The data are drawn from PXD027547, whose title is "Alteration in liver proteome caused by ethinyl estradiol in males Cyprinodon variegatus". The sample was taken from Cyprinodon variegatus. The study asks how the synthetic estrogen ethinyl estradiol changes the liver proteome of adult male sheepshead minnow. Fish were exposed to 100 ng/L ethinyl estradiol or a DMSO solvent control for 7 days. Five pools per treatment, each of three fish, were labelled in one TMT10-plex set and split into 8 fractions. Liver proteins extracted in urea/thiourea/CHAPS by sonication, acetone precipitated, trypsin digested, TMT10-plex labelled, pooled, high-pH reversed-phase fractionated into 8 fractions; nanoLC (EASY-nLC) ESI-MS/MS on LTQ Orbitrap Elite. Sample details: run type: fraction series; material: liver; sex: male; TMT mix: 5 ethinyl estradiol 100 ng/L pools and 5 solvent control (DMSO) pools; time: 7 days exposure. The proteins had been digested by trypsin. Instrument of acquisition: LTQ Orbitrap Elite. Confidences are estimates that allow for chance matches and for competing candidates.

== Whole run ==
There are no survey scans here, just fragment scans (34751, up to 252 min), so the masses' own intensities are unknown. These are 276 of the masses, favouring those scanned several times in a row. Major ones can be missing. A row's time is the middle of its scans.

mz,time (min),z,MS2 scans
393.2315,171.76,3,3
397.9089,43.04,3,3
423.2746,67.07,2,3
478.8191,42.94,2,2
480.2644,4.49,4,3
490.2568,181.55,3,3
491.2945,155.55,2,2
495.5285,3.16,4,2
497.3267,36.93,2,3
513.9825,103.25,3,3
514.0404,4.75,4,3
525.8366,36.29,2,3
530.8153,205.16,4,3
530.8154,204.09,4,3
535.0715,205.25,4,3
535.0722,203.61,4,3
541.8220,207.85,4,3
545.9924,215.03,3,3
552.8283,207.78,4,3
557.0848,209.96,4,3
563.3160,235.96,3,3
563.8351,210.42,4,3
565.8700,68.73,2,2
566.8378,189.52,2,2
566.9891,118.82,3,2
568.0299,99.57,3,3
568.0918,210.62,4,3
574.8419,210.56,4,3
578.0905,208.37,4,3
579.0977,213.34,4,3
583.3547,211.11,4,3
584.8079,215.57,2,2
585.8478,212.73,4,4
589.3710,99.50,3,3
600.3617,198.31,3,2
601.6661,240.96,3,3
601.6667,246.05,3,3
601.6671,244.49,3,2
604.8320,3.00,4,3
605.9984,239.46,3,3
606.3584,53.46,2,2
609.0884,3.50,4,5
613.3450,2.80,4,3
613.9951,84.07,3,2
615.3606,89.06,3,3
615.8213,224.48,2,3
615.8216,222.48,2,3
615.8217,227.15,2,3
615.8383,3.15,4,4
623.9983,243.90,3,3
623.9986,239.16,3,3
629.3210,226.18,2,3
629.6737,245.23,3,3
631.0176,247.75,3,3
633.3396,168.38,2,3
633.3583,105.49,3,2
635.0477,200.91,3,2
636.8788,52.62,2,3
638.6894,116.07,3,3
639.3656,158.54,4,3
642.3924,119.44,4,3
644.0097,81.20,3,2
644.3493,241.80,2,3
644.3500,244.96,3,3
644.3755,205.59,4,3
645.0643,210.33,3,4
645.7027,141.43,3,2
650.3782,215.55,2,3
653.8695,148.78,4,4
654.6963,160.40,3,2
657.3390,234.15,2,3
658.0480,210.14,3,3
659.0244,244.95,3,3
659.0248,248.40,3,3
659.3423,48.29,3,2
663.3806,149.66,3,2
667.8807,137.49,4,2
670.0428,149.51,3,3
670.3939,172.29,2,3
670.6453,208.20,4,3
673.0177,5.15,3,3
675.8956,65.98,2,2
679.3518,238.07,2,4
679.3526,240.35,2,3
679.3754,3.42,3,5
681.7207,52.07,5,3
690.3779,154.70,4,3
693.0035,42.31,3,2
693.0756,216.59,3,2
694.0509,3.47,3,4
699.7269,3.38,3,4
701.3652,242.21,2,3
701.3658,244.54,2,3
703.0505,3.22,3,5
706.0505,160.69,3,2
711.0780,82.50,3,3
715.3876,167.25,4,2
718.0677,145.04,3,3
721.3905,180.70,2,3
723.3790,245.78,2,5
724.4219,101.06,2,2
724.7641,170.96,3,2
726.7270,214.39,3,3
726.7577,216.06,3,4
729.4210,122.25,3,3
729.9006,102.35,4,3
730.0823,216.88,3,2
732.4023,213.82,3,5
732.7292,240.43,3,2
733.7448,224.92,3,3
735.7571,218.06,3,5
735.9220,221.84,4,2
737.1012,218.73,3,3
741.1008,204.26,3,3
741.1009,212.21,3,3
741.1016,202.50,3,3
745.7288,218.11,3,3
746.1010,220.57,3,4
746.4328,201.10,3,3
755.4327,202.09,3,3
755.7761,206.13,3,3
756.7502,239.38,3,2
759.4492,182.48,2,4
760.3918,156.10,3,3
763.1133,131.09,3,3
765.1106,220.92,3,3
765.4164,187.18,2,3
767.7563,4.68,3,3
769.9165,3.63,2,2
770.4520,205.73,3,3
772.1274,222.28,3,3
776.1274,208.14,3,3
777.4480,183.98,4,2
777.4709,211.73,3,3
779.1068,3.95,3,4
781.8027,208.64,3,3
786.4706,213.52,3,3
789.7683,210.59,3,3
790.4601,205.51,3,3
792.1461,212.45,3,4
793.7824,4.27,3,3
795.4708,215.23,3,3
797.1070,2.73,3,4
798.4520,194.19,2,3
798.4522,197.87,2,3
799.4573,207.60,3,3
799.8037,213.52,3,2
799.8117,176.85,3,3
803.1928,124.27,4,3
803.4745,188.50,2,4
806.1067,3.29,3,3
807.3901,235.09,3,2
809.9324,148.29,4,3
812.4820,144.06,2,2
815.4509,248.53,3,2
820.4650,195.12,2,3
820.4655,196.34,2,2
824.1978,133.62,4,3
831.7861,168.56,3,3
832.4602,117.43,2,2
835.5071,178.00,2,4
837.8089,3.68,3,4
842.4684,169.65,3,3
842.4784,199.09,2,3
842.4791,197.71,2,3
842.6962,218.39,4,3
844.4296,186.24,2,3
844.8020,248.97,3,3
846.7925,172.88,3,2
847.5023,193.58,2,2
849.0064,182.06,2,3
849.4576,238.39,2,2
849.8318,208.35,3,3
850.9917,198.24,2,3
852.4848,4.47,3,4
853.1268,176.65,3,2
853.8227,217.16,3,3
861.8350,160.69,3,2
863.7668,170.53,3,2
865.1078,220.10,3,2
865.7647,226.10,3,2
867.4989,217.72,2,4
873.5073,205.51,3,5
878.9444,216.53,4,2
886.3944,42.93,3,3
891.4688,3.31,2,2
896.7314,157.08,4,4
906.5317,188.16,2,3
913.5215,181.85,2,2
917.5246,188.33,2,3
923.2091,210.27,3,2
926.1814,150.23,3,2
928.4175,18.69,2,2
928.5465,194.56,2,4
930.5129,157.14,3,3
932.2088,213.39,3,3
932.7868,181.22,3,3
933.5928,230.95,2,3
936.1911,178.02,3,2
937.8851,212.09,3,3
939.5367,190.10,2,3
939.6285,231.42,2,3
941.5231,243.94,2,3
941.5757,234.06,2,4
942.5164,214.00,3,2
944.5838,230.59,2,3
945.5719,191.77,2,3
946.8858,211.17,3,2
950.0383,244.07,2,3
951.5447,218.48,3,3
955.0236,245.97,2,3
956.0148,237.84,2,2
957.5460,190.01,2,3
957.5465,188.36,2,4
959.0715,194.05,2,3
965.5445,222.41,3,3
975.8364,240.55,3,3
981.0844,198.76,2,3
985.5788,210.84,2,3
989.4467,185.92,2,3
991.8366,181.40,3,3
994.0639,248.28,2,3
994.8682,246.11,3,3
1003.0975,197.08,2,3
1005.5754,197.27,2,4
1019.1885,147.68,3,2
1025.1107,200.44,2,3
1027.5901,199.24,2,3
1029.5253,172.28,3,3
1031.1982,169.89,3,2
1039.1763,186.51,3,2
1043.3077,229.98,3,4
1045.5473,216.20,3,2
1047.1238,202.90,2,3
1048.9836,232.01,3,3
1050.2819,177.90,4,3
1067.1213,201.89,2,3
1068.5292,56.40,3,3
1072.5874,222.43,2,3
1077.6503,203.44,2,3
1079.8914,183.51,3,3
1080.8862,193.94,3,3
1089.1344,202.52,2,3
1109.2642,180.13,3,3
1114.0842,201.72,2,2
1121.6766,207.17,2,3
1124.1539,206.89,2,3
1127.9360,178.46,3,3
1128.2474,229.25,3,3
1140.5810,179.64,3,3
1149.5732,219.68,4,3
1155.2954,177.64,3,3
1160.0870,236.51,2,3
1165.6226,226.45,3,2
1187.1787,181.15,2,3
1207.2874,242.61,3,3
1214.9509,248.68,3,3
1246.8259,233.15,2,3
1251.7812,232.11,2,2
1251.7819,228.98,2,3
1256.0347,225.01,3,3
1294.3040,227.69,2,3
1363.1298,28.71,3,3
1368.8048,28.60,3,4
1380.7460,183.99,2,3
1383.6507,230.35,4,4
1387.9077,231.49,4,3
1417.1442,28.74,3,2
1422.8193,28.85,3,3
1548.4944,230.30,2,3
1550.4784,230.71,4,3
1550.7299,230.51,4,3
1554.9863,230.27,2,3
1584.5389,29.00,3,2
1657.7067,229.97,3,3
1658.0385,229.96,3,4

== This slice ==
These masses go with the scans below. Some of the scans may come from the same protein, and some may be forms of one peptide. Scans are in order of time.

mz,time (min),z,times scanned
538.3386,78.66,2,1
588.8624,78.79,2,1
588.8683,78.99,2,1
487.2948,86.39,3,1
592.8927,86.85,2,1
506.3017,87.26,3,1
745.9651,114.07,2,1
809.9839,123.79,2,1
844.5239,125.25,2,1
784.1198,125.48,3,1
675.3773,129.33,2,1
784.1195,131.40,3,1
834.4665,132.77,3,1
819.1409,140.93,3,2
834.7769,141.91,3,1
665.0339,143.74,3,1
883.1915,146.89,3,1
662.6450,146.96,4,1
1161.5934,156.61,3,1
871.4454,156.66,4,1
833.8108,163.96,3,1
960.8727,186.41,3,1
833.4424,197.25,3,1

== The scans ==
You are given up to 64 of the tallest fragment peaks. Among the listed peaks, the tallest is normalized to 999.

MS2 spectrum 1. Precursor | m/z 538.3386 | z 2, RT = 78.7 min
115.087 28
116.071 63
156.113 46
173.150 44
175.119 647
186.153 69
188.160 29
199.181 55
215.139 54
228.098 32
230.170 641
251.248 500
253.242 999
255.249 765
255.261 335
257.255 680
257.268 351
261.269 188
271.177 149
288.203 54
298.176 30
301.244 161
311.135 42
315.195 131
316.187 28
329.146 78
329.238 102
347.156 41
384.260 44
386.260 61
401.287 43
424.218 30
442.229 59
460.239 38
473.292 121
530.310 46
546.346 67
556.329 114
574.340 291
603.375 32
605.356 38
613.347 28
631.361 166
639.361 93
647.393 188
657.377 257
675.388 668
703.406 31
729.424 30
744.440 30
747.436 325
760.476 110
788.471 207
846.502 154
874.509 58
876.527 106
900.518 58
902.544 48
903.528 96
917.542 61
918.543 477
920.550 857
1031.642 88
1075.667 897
Candidates, best first:
* (+229.16)-VGSTTLIR, probability 99%
Annotation: 1075.667 = prec | 675.388 = b_5 | 175.119 = y_1 | 230.170 = cleaved tag | 747.436 = y_7 | 574.340 = b_4 | 657.377 = b_5-H2O | 788.471 = b_6 | 647.393 = a_5 | 301.244 = a_1 | 271.177 = y_2-NH3 | 473.292 = b_3 | 556.329 = b_4-H2O | 760.476 = a_6 | 329.238 = b_1 | 546.346 = a_4 | 386.260 = b_2 | 288.203 = y_2 | 384.260 = y_3-NH3 | 401.287 = y_3 | 347.156 = int(GSTT) | 298.176 = int(TTL-H2O) | 729.424 = y_7-H2O | 316.187 = int(TTL)

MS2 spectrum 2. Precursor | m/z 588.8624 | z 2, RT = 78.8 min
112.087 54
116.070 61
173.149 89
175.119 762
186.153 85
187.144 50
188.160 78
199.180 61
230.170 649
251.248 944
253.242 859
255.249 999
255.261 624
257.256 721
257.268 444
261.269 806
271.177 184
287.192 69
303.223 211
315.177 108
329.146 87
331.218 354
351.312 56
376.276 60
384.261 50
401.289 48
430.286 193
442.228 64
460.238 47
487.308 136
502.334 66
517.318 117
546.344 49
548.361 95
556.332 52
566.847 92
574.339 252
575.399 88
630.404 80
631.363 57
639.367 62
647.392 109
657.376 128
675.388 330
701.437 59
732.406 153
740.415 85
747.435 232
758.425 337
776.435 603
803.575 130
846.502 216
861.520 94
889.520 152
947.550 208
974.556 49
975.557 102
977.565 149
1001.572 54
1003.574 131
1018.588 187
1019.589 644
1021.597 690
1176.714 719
Against scan 1, this peptide measures about 101.05 Da heavier. The peaks in common include that scan's y_1, y_3 and y_7. Moved by the same mass: that scan's b_1 to 430.286 (b_2 here), b_2 to 487.308 (b_3 here), b_3 to 574.339 (b_4 here), b_4 to 675.388 (b_5 here), b_5 to 776.435 (b_6 here).
Candidates, best first:
* (+229.16)-TVGSTTLIR, probability 99%
Annotation: 175.119 = y_1 | 1176.714 = prec | 230.170 = cleaved tag | 776.435 = b_6 | 331.218 = b_1 | 758.425 = b_6-H2O | 675.388 = b_5 | 574.339 = b_4 | 747.435 = y_7 | 846.502 = y_8 | 303.223 = a_1 | 430.286 = b_2 | 271.177 = y_2-NH3 | 889.520 = b_7 | 487.308 = b_3 | 657.376 = b_5-H2O | 647.392 = a_5 | 861.520 = a_7 | 502.334 = y_4 | 112.087 = immonium R-NH3 | 556.332 = b_4-H2O | 384.261 = y_3-NH3 | 546.344 = a_4 | 401.289 = y_3

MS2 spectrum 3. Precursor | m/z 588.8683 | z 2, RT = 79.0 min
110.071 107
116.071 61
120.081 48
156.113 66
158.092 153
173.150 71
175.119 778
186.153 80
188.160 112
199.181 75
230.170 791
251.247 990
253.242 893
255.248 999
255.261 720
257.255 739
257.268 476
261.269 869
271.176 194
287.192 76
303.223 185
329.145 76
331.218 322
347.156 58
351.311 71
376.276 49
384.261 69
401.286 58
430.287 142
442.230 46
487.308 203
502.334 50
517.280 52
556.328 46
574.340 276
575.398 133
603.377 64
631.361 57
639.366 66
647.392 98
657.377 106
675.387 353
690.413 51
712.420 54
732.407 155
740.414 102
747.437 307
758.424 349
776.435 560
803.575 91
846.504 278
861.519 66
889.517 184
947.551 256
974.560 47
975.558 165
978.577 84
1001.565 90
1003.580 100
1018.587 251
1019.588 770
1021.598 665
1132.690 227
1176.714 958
Same precursor as scan 2 and at about the same time. Shared peaks include that scan's b_5, b_6, b_7, y_1, y_3, y_4, y_7 and y_8.
Candidates, best first:
* (+229.16)-TVGSTTLIR, probability 90%
Annotation: 1176.714 = prec | 230.170 = cleaved tag | 175.119 = y_1 | 776.435 = b_6 | 675.387 = b_5 | 758.424 = b_6-H2O | 331.218 = b_1 | 747.437 = y_7 | 846.504 = y_8 | 574.340 = b_4 | 487.308 = b_3 | 271.176 = y_2-NH3 | 303.223 = a_1 | 889.517 = b_7 | 158.092 = y_1-NH3 | 430.287 = b_2 | 657.377 = b_5-H2O | 647.392 = a_5 | 384.261 = y_3-NH3 | 861.519 = a_7 | 603.377 = y_5 | 347.156 = int(GSTT) | 401.286 = y_3 | 690.413 = y_6 | 502.334 = y_4 | 556.328 = b_4-H2O

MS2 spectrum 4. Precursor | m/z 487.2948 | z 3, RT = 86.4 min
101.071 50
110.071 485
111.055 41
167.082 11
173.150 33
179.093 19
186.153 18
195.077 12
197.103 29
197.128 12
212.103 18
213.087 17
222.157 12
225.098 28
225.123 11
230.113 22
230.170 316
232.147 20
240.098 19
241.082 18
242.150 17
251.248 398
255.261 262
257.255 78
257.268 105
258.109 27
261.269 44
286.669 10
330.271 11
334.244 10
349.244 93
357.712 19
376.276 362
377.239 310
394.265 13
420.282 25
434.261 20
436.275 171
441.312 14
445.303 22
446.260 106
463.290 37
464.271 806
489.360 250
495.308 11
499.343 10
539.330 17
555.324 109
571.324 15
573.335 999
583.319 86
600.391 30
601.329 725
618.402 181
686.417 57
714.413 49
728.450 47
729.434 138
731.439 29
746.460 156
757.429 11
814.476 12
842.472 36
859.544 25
Candidates, best first:
* (+229.16)-FSHIQELK(+229.16), probability 99%
Annotation: 573.335 = a_3 | 464.271 = b_2 | 601.329 = b_3 | 110.071 = immonium H | 376.276 = y_1 | 230.170 = cleaved tag | 377.239 = b_1 | 489.360 = y_2 | 618.402 = y_3 | 436.275 = a_2 | 746.460 = y_4 | 729.434 = y_4-NH3 | 446.260 = b_2-H2O | 349.244 = a_1 | 583.319 = b_3-H2O | 686.417 = a_4 | 101.071 = immonium Q | 714.413 = b_4 | 728.450 = y_4-H2O | 842.472 = b_5 | 600.391 = y_3-H2O | 197.103 = int(SH-CO) | 225.098 = int(SH) | 258.109 = int(QE) | 859.544 = y_5 | 230.113 = int(QE-CO) | 240.098 = int(QE-H2O) | 357.712 = b_4(2+) | 242.150 = int(IQ) | 814.476 = a_5

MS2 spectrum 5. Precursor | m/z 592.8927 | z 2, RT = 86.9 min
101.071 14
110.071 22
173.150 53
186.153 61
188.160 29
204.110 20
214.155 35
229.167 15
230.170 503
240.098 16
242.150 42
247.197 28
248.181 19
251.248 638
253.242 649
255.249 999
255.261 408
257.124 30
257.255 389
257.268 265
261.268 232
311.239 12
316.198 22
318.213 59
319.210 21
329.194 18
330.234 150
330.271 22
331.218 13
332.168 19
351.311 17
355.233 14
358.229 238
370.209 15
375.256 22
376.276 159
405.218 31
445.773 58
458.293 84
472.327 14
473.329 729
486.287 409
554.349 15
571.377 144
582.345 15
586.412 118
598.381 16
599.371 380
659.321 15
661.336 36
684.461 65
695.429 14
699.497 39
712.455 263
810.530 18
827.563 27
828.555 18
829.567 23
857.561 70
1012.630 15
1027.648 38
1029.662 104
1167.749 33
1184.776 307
Candidates, best first:
* (+229.16)-TGPLPIK(+229.16) picked at isotope +1, probability 50%
Annotation: 230.170 = cleaved tag | 376.276 = y_1 | 586.412 = y_3 | 699.497 = y_4 | 598.381 = b_4 | 695.429 = b_5 | 331.218 = b_1

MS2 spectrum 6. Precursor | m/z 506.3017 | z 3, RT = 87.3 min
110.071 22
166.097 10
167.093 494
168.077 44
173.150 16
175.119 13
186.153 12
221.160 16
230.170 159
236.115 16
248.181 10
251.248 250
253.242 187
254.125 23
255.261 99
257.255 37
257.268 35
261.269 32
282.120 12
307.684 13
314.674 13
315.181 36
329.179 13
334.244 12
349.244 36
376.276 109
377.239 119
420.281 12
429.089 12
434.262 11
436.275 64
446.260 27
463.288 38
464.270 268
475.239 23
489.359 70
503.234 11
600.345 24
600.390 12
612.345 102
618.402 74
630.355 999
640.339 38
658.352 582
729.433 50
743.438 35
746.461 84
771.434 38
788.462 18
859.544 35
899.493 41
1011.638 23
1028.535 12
Compared with scan 4, this peptide measures about 57.02 Da heavier. The peaks in common include that scan's b_1, b_2, y_1, y_2, y_3, y_4 and y_5. Moved by the same mass: scan 4's b_3 to 658.352, b_4 to 771.434, b_5 to 899.493.
Candidates, best first:
* (+229.16)-FSH(+57.02)IQELK(+229.16), probability 90%
Annotation: 630.355 = a_3 | 658.352 = b_3 | 464.270 = b_2 | 230.170 = cleaved tag | 377.239 = b_1 | 376.276 = y_1 | 746.461 = y_4 | 618.402 = y_3 | 489.359 = y_2 | 436.275 = a_2 | 729.433 = y_4-NH3 | 899.493 = b_5 | 771.434 = b_4 | 640.339 = b_3-H2O | 349.244 = a_1 | 743.438 = a_4 | 859.544 = y_5 | 446.260 = b_2-H2O | 254.125 = int(SH(+57.02)-CO) | 110.071 = immonium H | 1028.535 = b_6 | 600.390 = y_3-H2O | 282.120 = int(SH(+57.02))

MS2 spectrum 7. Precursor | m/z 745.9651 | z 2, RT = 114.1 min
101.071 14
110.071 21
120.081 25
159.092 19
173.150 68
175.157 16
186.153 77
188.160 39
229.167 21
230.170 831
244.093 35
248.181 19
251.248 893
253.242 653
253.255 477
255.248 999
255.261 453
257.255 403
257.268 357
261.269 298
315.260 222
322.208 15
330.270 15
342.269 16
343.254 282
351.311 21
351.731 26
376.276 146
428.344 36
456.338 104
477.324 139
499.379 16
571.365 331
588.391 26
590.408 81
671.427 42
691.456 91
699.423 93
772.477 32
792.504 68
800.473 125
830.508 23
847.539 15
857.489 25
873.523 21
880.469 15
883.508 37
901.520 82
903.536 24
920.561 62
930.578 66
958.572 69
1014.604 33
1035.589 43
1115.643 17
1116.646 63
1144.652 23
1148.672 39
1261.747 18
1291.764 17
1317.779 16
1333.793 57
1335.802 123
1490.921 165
Candidates, best first:
* (+229.16)-LLDQTTLTK(+229.16), probability 99%
Annotation: 230.170 = cleaved tag | 571.365 = b_3 | 343.254 = b_1 | 315.260 = a_1 | 1490.921 = prec | 376.276 = y_1 | 477.324 = y_2 | 800.473 = b_5 | 456.338 = b_2 | 699.423 = b_4 | 691.456 = y_4 | 901.520 = b_6 | 590.408 = y_3 | 792.504 = y_5 | 920.561 = y_6 | 1035.589 = y_7 | 671.427 = a_4 | 1148.672 = y_8 | 883.508 = b_6-H2O | 428.344 = a_2 | 1014.604 = b_7 | 772.477 = a_5 | 903.536 = y_6-NH3 | 873.523 = a_6 | 1115.643 = b_8 | 101.071 = immonium Q

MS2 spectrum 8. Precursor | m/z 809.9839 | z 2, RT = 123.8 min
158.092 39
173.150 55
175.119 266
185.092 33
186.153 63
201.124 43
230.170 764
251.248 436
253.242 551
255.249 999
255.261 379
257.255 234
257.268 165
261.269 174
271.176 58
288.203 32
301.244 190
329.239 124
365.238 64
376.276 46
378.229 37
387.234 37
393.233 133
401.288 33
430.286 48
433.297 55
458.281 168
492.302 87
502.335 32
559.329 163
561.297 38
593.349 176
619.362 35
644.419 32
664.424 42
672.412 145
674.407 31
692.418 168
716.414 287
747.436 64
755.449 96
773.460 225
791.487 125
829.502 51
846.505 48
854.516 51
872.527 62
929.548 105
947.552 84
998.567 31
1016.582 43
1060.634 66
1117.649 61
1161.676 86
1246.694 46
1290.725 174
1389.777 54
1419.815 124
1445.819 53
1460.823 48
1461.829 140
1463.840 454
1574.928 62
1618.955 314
Relative to scan 3, this peptide measures about 442.23 Da heavier. Shared peaks include that scan's y_1, y_3, y_4, y_7 and y_8. Moved by the same mass: scan 3's b_1 to 773.460 (b_5 here), b_2 to 872.527 (b_6 here), b_3 to 929.548 (b_7 here), b_4 to 1016.582 (b_8 here).
Candidates, best first:
* (+229.16)-VETLTVGSTTLIR, probability 99%
Annotation: 230.170 = cleaved tag | 1618.955 = prec | 175.119 = y_1 | 773.460 = b_5 | 301.244 = a_1 | 1290.725 = y_12 | 458.281 = b_2 | 559.329 = b_3 | 672.412 = b_4 | 329.239 = b_1 | 929.548 = b_7 | 755.449 = b_5-H2O | 1161.676 = y_11 | 947.552 = y_9 | 1060.634 = y_10 | 747.436 = y_7 | 872.527 = b_6 | 271.176 = y_2-NH3 | 854.516 = b_6-H2O | 846.505 = y_8 | 430.286 = a_2 | 1016.582 = b_8 | 158.092 = y_1-NH3 | 401.288 = y_3 | 502.335 = y_4 | 288.203 = y_2 | 644.419 = a_4 | 998.567 = b_8-H2O

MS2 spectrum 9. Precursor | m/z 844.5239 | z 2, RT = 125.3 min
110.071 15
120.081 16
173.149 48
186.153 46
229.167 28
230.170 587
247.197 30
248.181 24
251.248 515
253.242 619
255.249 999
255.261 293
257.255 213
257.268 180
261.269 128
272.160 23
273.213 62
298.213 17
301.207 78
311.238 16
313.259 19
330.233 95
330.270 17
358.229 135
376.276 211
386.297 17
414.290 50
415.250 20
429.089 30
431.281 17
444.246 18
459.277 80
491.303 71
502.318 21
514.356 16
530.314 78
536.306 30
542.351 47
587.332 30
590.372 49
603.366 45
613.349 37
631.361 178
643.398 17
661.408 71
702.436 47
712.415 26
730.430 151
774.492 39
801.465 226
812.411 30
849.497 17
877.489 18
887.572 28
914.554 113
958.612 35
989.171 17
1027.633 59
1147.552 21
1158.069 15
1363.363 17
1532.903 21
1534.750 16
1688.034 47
Candidates, best first:
* (+229.16)-QTATVALLAVDK(+229.16), probability 99%
Annotation: 230.170 = cleaved tag | 801.465 = b_6 | 376.276 = y_1 | 631.361 = b_4 | 730.430 = b_5 | 358.229 = b_1 | 914.554 = b_7 | 330.233 = a_1 | 459.277 = b_2 | 530.314 = b_3 | 491.303 = y_2 | 661.408 = y_4 | 1027.633 = b_8 | 590.372 = y_3 | 702.436 = a_5 | 1688.034 = prec | 603.366 = a_4 | 774.492 = y_5 | 613.349 = b_4-H2O | 958.612 = y_7 | 887.572 = y_6 | 712.415 = b_5-H2O | 272.160 = int(ATV) | 502.318 = a_3 | 643.398 = y_4-H2O | 298.213 = int(ALL) | 431.281 = a_2

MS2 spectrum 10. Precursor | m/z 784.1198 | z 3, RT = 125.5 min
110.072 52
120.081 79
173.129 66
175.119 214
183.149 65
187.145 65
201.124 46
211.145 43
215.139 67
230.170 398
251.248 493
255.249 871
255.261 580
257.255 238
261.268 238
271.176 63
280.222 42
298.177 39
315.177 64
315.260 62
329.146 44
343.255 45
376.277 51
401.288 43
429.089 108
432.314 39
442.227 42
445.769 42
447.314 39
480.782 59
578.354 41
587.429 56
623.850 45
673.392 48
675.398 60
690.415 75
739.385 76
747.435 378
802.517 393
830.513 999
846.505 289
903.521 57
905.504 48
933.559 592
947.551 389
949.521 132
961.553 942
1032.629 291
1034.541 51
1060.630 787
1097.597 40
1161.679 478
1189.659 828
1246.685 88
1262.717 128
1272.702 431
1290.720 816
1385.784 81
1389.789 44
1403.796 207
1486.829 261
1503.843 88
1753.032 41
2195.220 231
Relative to scan 8, the neutral mass is about 731.38 Da heavier. Shared peaks include that scan's y_1, y_3, y_7, y_8, y_9 and y_11. Shifted by that mass: scan 8's b_1 to 1060.630 (b_6 here), b_2 to 1189.659 (b_7 here), b_3 to 1290.720 (b_8 here), b_4 to 1403.796 (b_9 here).
Candidates, best first:
* (+229.16)-K(+229.16)GGEMVETLTVGSTTLIR, probability 99%
Annotation: 830.513 = b_4 | 961.553 = b_5 | 1189.659 = b_7 | 1290.720 = b_8 | 1060.630 = b_6 | 933.559 = a_5 | 1161.679 = y_11 | 1272.702 = b_8-H2O | 230.170 = cleaved tag | 802.517 = a_4 | 947.551 = y_9 | 747.435 = y_7 | 1032.629 = a_6 | 846.505 = y_8 | 1486.829 = b_10-H2O | 175.119 = y_1 | 1403.796 = b_9 | 1262.717 = a_8 | 1385.784 = b_9-H2O | 690.415 = y_6 | 215.139 = int(TL) | 173.129 = int(TV-CO) | 187.145 = int(TL-CO) | 271.176 = y_2-NH3 | 587.429 = b_1 | 673.392 = y_6-NH3 | 201.124 = int(TV) | 1389.789 = y_13 | 401.288 = y_3

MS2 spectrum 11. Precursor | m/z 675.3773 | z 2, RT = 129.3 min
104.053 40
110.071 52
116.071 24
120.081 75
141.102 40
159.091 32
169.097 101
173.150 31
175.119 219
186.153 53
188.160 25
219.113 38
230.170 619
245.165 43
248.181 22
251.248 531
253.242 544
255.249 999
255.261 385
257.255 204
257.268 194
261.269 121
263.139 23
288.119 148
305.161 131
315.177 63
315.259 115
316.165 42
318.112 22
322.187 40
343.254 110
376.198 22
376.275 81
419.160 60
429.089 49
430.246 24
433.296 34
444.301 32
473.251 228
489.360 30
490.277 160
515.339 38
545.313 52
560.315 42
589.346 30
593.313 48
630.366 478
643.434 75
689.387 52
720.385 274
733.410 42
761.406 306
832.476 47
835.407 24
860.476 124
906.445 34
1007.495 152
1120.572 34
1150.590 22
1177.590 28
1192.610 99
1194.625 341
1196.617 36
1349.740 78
Candidates, best first:
* (+229.16)-ITAN(+0.98)MVPAFR, probability 99%
Annotation: 230.170 = cleaved tag | 630.366 = b_4 | 761.406 = b_5 | 720.385 = y_6 | 473.251 = y_4-NH3 | 175.119 = y_1 | 490.277 = y_4 | 1007.495 = y_9 | 288.119 = int(TAN(+0.98)) | 305.161 = y_2-NH3 | 860.476 = b_6 | 315.259 = a_1 | 343.254 = b_1 | 1349.740 = prec | 120.081 = immonium F | 419.160 = int(TAN(+0.98)M) | 832.476 = a_6 | 733.410 = a_5 | 316.165 = int(PAF) | 104.053 = immonium M | 322.187 = y_2 | 515.339 = b_3 | 906.445 = y_8 | 444.301 = b_2 | 589.346 = y_5 | 835.407 = y_7 | 376.198 = y_3-NH3 | 318.112 = int(AN(+0.98)M)

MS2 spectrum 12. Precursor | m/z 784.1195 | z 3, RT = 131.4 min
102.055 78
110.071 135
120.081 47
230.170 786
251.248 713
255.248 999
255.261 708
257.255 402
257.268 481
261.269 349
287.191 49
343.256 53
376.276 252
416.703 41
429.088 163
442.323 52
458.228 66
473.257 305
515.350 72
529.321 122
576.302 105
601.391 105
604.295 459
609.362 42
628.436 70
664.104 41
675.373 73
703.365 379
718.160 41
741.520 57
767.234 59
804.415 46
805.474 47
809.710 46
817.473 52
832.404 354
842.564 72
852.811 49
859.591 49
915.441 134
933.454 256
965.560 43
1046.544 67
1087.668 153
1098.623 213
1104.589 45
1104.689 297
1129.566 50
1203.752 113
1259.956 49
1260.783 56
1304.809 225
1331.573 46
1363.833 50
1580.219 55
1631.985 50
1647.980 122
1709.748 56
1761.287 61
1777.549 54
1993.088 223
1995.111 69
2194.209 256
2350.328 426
Candidates, best first:
* (+229.16)-GGEMVETLTVGSTTLIRK(+229.16), probability 99%
Annotation: 230.170 = cleaved tag | 604.295 = b_4 | 2350.328 = prec | 703.365 = b_5 | 832.404 = b_6 | 473.257 = b_3 | 1104.689 = y_8 | 933.454 = b_7 | 376.276 = y_1 | 1304.809 = y_10 | 1087.668 = y_8-NH3 | 915.441 = b_7-H2O | 1647.980 = y_13 | 1203.752 = y_9 | 576.302 = a_4 | 102.055 = immonium E | 675.373 = a_5 | 842.564 = y_5-NH3 | 515.350 = y_2-NH3 | 628.436 = y_3-NH3 | 1046.544 = b_8 | 741.520 = y_4-NH3 | 1129.566 = b_9-H2O | 859.591 = y_5 | 287.191 = b_1 | 804.415 = a_6

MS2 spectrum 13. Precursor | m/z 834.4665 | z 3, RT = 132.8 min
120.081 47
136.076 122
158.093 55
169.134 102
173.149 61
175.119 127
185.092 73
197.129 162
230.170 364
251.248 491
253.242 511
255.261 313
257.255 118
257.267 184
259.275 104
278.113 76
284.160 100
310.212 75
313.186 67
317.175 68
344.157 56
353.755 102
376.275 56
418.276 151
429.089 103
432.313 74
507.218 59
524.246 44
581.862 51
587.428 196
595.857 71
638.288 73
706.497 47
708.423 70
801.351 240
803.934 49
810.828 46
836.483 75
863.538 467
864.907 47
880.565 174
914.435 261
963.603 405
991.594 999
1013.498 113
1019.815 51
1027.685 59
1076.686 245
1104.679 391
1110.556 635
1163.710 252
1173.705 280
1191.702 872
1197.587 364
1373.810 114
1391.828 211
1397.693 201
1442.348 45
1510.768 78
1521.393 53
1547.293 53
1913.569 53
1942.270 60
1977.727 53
Candidates, best first:
* (+229.16)-K(+229.16)FEQLSISPVIYNYGER, probability 99%
Annotation: 991.594 = b_4 | 1191.702 = b_6 | 1110.556 = y_9 | 863.538 = b_3 | 963.603 = a_4 | 1104.679 = b_5 | 1197.587 = y_10 | 230.170 = cleaved tag | 1173.705 = b_6-H2O | 914.435 = y_7 | 1163.710 = a_6 | 1076.686 = a_5 | 801.351 = y_6 | 1391.828 = b_8 | 1397.693 = y_12 | 587.428 = b_1 | 197.129 = int(PV) | 175.119 = y_1 | 136.076 = immonium Y | 1373.810 = b_8-H2O | 1013.498 = y_8 | 169.134 = int(PV-CO) | 284.160 = int(SPV) | 278.113 = int(YN) | 310.212 = int(PVI) | 638.288 = y_5 | 185.092 = int(SP) | 507.218 = y_4-NH3 | 344.157 = y_3-NH3 | 158.093 = y_1-NH3 | 120.081 = immonium F | 706.497 = a_2 | 524.246 = y_4

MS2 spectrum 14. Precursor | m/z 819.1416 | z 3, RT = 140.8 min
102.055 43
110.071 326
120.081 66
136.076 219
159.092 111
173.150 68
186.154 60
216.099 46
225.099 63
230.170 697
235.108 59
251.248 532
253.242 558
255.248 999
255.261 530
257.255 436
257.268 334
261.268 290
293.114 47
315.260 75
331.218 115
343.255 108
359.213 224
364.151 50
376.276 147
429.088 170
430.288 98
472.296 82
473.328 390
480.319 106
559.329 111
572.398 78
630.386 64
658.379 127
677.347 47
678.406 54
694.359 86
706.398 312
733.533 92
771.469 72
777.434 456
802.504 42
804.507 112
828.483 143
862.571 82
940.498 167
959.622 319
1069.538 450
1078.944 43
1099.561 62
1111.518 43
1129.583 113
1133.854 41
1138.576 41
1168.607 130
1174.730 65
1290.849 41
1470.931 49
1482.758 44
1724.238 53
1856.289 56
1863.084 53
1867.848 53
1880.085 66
Candidates, best first:
* (+229.16)-EISFAYEVLTNPEK(+229.16)K(+229.16), probability 99%
Annotation: 230.170 = cleaved tag | 777.434 = b_5 | 1069.538 = b_7 | 959.622 = y_4 | 706.398 = b_4 | 359.213 = b_1 | 136.076 = immonium Y | 940.498 = b_6 | 376.276 = y_1 | 1168.607 = b_8 | 331.218 = a_1 | 559.329 = b_3 | 480.319 = y_4(2+) | 733.533 = y_2 | 472.296 = b_2 | 862.571 = y_3 | 120.081 = immonium F | 1174.730 = y_6 | 678.406 = a_4 | 364.151 = int(AYE) | 102.055 = immonium E

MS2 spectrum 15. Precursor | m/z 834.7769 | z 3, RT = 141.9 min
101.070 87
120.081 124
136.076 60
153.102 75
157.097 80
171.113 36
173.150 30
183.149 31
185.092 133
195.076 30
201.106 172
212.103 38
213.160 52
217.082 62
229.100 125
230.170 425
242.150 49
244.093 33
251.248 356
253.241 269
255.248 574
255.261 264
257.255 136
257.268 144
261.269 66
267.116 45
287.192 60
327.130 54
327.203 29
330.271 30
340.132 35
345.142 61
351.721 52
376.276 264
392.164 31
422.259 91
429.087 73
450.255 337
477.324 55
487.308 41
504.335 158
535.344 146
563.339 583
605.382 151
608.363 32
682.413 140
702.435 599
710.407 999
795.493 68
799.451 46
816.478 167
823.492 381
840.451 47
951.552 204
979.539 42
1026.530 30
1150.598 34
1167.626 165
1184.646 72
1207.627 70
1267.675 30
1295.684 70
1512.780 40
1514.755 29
Candidates, best first:
* (+229.16)-GYIFIQTDQPMYNPTQK(+229.16), probability 99%
Annotation: 710.407 = b_4 | 702.435 = y_4 | 563.339 = b_3 | 230.170 = cleaved tag | 823.492 = b_5 | 450.255 = b_2 | 376.276 = y_1 | 951.552 = b_6 | 201.106 = int(PM-CO) | 816.478 = y_5 | 1167.626 = b_8 | 504.335 = y_2 | 605.382 = y_3 | 535.344 = a_3 | 682.413 = a_4 | 229.100 = int(PM) | 120.081 = immonium F | 422.259 = a_2 | 101.070 = immonium Q | 1295.684 = b_9 | 1207.627 = y_8 | 795.493 = a_5 | 217.082 = int(TD) | 345.142 = int(QTD) | 287.192 = b_1 | 136.076 = immonium Y | 327.130 = int(QTD-H2O) | 351.721 = y_4(2+) | 242.150 = int(IQ) | 799.451 = y_5-NH3 | 979.539 = y_6 | 487.308 = y_2-NH3 | 212.103 = int(NP) | 1150.598 = b_8-NH3 | 244.093 = int(DQ) | 392.164 = int(PMY)

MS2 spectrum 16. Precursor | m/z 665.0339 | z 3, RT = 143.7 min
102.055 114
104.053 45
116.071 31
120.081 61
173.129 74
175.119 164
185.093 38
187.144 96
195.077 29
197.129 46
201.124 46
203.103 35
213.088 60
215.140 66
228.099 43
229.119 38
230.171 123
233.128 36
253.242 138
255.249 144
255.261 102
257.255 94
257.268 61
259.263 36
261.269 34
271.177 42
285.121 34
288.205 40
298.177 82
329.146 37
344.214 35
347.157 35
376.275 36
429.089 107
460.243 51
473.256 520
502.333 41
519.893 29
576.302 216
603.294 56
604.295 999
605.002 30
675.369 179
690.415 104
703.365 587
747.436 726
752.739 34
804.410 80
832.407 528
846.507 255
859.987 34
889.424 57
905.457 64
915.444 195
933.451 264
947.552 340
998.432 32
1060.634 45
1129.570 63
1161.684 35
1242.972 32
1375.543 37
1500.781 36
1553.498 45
Against scan 12, this peptide measures about 357.26 Da lighter. The peaks in common include that scan's b_3, b_4, b_5, b_6 and b_7. Moved by the same mass: scan 12's y_5 to 502.333 (y_4 here), y_8 to 747.436 (y_7 here), y_9 to 846.507 (y_8 here), y_10 to 947.552 (y_9 here).
Candidates, best first:
* (+229.16)-GGEMVETLTVGSTTLIR, probability 99%
Annotation: 604.295 = b_4 | 747.436 = y_7 | 703.365 = b_5 | 832.407 = b_6 | 473.256 = b_3 | 947.552 = y_9 | 933.451 = b_7 | 846.507 = y_8 | 576.302 = a_4 | 915.444 = b_7-H2O | 675.369 = a_5 | 175.119 = y_1 | 230.171 = cleaved tag | 102.055 = immonium E | 690.415 = y_6 | 187.144 = int(TL-CO) | 804.410 = a_6 | 173.129 = int(TV-CO) | 215.140 = int(TL) | 905.457 = a_7 | 1129.570 = b_9-H2O | 197.129 = int(TL-H2O) | 201.124 = int(TV) | 104.053 = immonium M | 1060.634 = y_10 | 271.177 = y_2-NH3 | 502.333 = y_4 | 288.205 = y_2 | 185.093 = int(TT-H2O) | 229.119 = int(VE) | 203.103 = int(TT) | 344.214 = b_2 | 1161.684 = y_11 | 347.157 = int(GSTT)

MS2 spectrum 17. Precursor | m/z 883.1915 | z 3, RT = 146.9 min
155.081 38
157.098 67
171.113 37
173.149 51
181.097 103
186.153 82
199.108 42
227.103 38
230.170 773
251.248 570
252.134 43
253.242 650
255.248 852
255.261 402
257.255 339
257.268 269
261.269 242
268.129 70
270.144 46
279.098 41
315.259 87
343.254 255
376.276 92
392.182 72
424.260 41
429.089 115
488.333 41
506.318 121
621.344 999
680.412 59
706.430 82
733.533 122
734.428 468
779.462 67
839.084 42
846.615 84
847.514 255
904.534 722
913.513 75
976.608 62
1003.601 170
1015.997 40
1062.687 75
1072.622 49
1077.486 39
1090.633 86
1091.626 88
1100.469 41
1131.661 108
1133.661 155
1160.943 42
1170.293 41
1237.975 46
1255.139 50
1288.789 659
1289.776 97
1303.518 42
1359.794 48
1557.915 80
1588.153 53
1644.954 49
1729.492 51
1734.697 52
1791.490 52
Candidates, best first:
* (+229.16)-LYDILGVSPTAPESELK(+229.16)K(+229.16), probability 99%
Annotation: 621.344 = b_3 | 230.170 = cleaved tag | 904.534 = b_6 | 1288.789 = y_7 | 734.428 = b_4 | 343.254 = b_1 | 847.514 = b_5 | 1003.601 = b_7 | 733.533 = y_2 | 506.318 = b_2 | 181.097 = int(PT-H2O) | 376.276 = y_1 | 315.259 = a_1 | 1090.633 = b_8 | 846.615 = y_3 | 706.430 = a_4 | 1557.915 = y_10 | 1062.687 = y_5 | 913.513 = int(PESELK(+229.16)) | 392.182 = int(YDI) | 779.462 = y_10(2+) | 157.098 = int(GV) | 680.412 = y_8(2+) | 1072.622 = b_8-H2O | 1644.954 = y_11 | 270.144 = int(PTA) | 252.134 = int(PTA-H2O) | 199.108 = int(PT) | 279.098 = int(YD) | 488.333 = y_4(2+) | 227.103 = int(PE) | 171.113 = int(LG)

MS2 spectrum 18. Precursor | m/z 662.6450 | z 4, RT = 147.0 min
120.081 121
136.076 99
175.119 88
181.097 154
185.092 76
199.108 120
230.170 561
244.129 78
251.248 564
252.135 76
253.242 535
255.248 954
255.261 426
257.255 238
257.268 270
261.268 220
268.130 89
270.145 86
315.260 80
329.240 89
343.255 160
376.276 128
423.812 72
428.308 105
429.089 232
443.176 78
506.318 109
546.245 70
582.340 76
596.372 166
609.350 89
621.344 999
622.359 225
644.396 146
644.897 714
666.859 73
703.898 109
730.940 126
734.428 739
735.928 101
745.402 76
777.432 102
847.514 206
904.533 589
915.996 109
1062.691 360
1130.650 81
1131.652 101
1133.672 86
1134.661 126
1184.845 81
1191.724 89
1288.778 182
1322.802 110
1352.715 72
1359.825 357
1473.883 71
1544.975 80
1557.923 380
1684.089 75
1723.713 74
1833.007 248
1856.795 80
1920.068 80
The same neutral mass as scan 17, at another charge and at about the same time. The peaks in common include that scan's b_3, b_4, b_5, b_6, y_1, y_5, y_7 and y_10.
Candidates, best first:
* (+229.16)-LYDILGVSPTAPESELK(+229.16)K(+229.16), probability 99%
Annotation: 621.344 = b_3 | 734.428 = b_4 | 644.897 = y_7(2+) | 904.533 = b_6 | 230.170 = cleaved tag | 1557.923 = y_10 | 1062.691 = y_5 | 1359.825 = y_8 | 847.514 = b_5 | 1288.778 = y_7 | 596.372 = y_6(2+) | 343.255 = b_1 | 181.097 = int(PT-H2O) | 376.276 = y_1 | 730.940 = y_9(2+) | 199.108 = int(PT) | 506.318 = b_2 | 136.076 = immonium Y | 1191.724 = y_6 | 270.145 = int(PTA) | 315.260 = a_1 | 244.129 = int(GVS) | 443.176 = int(PESE) | 252.135 = int(PTA-H2O) | 185.092 = int(SP) | 423.812 = y_3(2+)

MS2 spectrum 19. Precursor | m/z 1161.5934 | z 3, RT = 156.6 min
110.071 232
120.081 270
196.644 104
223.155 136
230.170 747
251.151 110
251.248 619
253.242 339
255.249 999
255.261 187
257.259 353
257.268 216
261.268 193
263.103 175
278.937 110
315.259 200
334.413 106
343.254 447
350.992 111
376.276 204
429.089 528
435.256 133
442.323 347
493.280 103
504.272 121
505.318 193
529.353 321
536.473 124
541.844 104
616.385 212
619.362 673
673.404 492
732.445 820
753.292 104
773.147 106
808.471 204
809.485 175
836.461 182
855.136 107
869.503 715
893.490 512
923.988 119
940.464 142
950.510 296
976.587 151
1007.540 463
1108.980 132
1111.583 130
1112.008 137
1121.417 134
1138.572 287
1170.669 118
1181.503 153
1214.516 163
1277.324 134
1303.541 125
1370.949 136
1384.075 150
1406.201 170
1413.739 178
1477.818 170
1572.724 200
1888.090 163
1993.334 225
Candidates, best first:
* (+229.16)-IVSSGYGGGMGGGFDLSNALDQSTIHLNEK(+229.16), probability 99%
Annotation: 732.445 = y_4 | 230.170 = cleaved tag | 869.503 = y_5 | 619.362 = y_3 | 893.490 = b_7 | 673.404 = b_5 | 1007.540 = b_9 | 343.254 = b_1 | 442.323 = b_2 | 529.353 = b_3 | 950.510 = b_8 | 1138.572 = b_10 | 120.081 = immonium F | 110.071 = immonium H | 616.385 = b_4 | 808.471 = a_6 | 376.276 = y_1 | 315.259 = a_1 | 505.318 = y_2 | 836.461 = b_6 | 1413.739 = y_10 | 263.103 = int(FD) | 223.155 = int(IH-CO) | 435.256 = y_5(2+) | 1170.669 = y_8 | 251.151 = int(IH)

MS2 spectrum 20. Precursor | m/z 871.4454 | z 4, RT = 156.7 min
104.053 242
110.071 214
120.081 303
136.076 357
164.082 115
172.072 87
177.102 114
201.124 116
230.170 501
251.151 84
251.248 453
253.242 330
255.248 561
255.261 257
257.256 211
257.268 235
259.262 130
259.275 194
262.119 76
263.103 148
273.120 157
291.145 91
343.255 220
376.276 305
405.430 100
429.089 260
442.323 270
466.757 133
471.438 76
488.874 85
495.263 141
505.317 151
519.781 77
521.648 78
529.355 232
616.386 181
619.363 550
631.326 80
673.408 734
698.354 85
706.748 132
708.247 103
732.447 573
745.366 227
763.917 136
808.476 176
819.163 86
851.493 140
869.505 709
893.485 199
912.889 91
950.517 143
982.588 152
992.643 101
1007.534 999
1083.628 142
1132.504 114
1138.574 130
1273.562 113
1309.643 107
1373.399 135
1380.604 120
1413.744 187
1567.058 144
Same neutral mass as scan 19, at another charge and at about the same time. Shared peaks include that scan's b_9, b_10, y_1, y_2, y_3, y_4, y_5 and y_10.
Candidates, best first:
* (+229.16)-IVSSGYGGGMGGGFDLSNALDQSTIHLNEK(+229.16), probability 99%
Annotation: 1007.534 = b_9 | 673.408 = b_5 | 869.505 = y_5 | 732.447 = y_4 | 619.363 = y_3 | 230.170 = cleaved tag | 136.076 = immonium Y | 376.276 = y_1 | 120.081 = immonium F | 442.323 = b_2 | 104.053 = immonium M | 529.355 = b_3 | 343.255 = b_1 | 110.071 = immonium H | 893.485 = b_7 | 1413.744 = y_10 | 616.386 = b_4 | 273.120 = int(SNA) | 982.588 = y_6 | 505.317 = y_2 | 263.103 = int(FD) | 950.517 = b_8 | 1083.628 = y_7 | 851.493 = y_5-H2O | 763.917 = y_11(2+) | 1138.574 = b_10 | 201.124 = int(LS) | 1309.643 = b_13 | 172.072 = int(GGG) | 251.151 = int(IH) | 262.119 = int(GGF)

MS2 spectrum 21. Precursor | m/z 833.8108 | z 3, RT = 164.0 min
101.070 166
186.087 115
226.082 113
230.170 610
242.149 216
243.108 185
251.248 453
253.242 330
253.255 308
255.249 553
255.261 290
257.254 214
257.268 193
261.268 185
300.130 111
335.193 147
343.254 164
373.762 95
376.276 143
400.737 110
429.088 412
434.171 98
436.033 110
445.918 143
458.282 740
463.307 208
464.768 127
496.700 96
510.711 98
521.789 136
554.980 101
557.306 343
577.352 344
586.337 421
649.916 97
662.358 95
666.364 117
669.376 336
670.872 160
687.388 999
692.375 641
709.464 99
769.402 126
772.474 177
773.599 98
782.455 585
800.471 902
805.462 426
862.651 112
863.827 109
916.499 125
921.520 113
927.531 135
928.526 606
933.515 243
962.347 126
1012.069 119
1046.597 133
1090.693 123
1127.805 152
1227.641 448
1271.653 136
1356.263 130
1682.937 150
Candidates, best first:
* (+229.16)-IN(+0.98)GATIQNANILLQIDNSK(+229.16), probability 99%
Annotation: 687.388 = b_5 | 800.471 = b_6 | 458.282 = b_2 | 692.375 = y_4 | 230.170 = cleaved tag | 928.526 = b_7 | 782.455 = b_6-H2O | 1227.641 = b_10 | 805.462 = y_5 | 586.337 = b_4 | 577.352 = y_3 | 669.376 = b_5-H2O | 933.515 = y_6 | 242.149 = int(IQ) | 463.307 = y_2 | 243.108 = int(QN) | 772.474 = a_6 | 101.070 = immonium Q | 343.254 = b_1 | 1682.937 = y_13-NH3 | 376.276 = y_1 | 1046.597 = y_7 | 916.499 = y_6-NH3 | 186.087 = int(NA) | 300.130 = int(NAN)

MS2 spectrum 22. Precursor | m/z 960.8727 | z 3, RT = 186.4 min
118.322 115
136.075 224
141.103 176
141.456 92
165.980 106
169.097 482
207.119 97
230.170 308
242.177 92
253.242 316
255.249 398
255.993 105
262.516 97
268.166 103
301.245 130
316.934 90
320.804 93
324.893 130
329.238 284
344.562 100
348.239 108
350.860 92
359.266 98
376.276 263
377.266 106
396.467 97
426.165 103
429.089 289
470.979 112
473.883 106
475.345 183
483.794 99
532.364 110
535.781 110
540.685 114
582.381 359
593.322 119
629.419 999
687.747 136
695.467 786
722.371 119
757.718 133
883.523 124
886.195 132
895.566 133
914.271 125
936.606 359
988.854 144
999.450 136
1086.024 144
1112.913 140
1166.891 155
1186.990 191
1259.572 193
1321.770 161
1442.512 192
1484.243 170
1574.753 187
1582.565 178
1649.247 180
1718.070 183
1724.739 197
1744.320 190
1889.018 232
Candidates, best first:
* (+229.16)-VPVGLLQPAPAVFYDYYEPGVK(+229.16), probability 90%
Annotation: 629.419 = y_4 | 695.467 = b_5 | 582.381 = b_4 | 936.606 = b_7 | 230.170 = cleaved tag | 329.238 = b_1 | 376.276 = y_1 | 136.075 = immonium Y | 475.345 = y_2 | 301.245 = a_1 | 532.364 = y_3 | 268.166 = int(PAV) | 426.165 = int(FYD)

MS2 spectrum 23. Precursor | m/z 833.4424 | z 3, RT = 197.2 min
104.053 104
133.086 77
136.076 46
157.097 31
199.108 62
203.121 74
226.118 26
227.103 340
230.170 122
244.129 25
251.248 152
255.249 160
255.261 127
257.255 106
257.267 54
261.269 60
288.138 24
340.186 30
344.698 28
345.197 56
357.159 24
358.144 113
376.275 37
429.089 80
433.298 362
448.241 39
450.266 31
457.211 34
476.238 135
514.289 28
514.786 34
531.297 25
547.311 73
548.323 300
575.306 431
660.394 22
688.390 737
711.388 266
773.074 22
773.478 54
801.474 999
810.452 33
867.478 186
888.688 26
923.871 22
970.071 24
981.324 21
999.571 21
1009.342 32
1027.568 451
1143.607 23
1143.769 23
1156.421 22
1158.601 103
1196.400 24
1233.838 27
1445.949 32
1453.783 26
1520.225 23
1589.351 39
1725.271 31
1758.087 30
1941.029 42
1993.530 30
Candidates, best first: unknown

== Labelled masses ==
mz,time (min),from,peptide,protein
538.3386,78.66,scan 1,(+229.16)-VGSTTLIR,"Fatty acid-binding protein, liver-type (A0A3Q2GN34)"
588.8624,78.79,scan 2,(+229.16)-TVGSTTLIR,"Fatty acid-binding protein, liver-type (A0A3Q2GN34)"
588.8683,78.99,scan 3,(+229.16)-TVGSTTLIR,"Fatty acid-binding protein, liver-type (A0A3Q2GN34)"
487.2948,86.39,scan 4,(+229.16)-FSHIQELK(+229.16),"Fatty acid-binding protein, liver-type (A0A3Q2GN34)"
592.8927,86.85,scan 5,(+229.16)-TGPLPIK(+229.16) picked at isotope +1 (uncertain),"Complement C4B (Chido/Rodgers blood group) (A0A3Q2CHB6), if the peptide is right"
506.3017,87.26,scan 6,(+229.16)-FSH(+57.02)IQELK(+229.16),"Fatty acid-binding protein, liver-type (A0A3Q2GN34)"
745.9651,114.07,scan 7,(+229.16)-LLDQTTLTK(+229.16),Si:ch211-156l18.7 (A0A3Q2G216)
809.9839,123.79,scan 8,(+229.16)-VETLTVGSTTLIR,"Fatty acid-binding protein, liver-type (A0A3Q2GN34)"
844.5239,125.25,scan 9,(+229.16)-QTATVALLAVDK(+229.16),Complement C4B (Chido/Rodgers blood group) (A0A3Q2CHB6)
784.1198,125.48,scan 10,(+229.16)-K(+229.16)GGEMVETLTVGSTTLIR,"Fatty acid-binding protein, liver-type (A0A3Q2GN34)"
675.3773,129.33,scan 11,(+229.16)-ITAN(+0.98)MVPAFR,Complement C4B (Chido/Rodgers blood group) (A0A3Q2CHB6)
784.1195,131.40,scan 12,(+229.16)-GGEMVETLTVGSTTLIRK(+229.16),"Fatty acid-binding protein, liver-type (A0A3Q2GN34)"
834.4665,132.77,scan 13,(+229.16)-K(+229.16)FEQLSISPVIYNYGER,Complement C4B (Chido/Rodgers blood group) (A0A3Q2CHB6)
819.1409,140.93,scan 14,(+229.16)-EISFAYEVLTNPEK(+229.16)K(+229.16),DnaJ homolog subfamily A member 2 (A0A3Q2DQ59)
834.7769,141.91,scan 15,(+229.16)-GYIFIQTDQPMYNPTQK(+229.16),Complement C4B (Chido/Rodgers blood group) (A0A3Q2CHB6)
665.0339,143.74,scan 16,(+229.16)-GGEMVETLTVGSTTLIR,"Fatty acid-binding protein, liver-type (A0A3Q2GN34)"
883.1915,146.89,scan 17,(+229.16)-LYDILGVSPTAPESELK(+229.16)K(+229.16),DnaJ homolog subfamily A member 2 (A0A3Q2DQ59)
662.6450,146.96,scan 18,(+229.16)-LYDILGVSPTAPESELK(+229.16)K(+229.16),DnaJ homolog subfamily A member 2 (A0A3Q2DQ59)
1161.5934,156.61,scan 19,(+229.16)-IVSSGYGGGMGGGFDLSNALDQSTIHLNEK(+229.16),Si:ch211-156l18.7 (A0A3Q2G216)
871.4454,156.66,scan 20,(+229.16)-IVSSGYGGGMGGGFDLSNALDQSTIHLNEK(+229.16),Si:ch211-156l18.7 (A0A3Q2G216)
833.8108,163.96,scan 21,(+229.16)-IN(+0.98)GATIQNANILLQIDNSK(+229.16),Si:ch211-156l18.7 (A0A3Q2G216)
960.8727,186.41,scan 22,(+229.16)-VPVGLLQPAPAVFYDYYEPGVK(+229.16),Complement C4B (Chido/Rodgers blood group) (A0A3Q2CHB6)
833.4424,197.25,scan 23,unassigned,-

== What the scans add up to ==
- Scans 1, 2, 3, 4, 6, 8, 10, 12 and 16: 7 peptides of Fatty acid-binding protein, liver-type (A0A3Q2GN34). These scans cover residues 97-122 of its 126 residues.
- Scans 7, 19, 20 and 21: 3 peptides of Si:ch211-156l18.7 (A0A3Q2G216). These scans cover residues 59-88, 148-166 and 196-204 of its 411 residues.
- Scans 9, 11, 13, 15 and 22: 5 peptides of Complement C4B (Chido/Rodgers blood group) (A0A3Q2CHB6). These scans cover residues 130-146, 512-521, 573-584, 824-840 and 1491-1512 of its 1691 residues. Scan 5 may belong here too.
- Scans 14, 17 and 18: 2 peptides of DnaJ homolog subfamily A member 2 (A0A3Q2DQ59). These scans cover residues 9-26 and 49-63 of its 412 residues.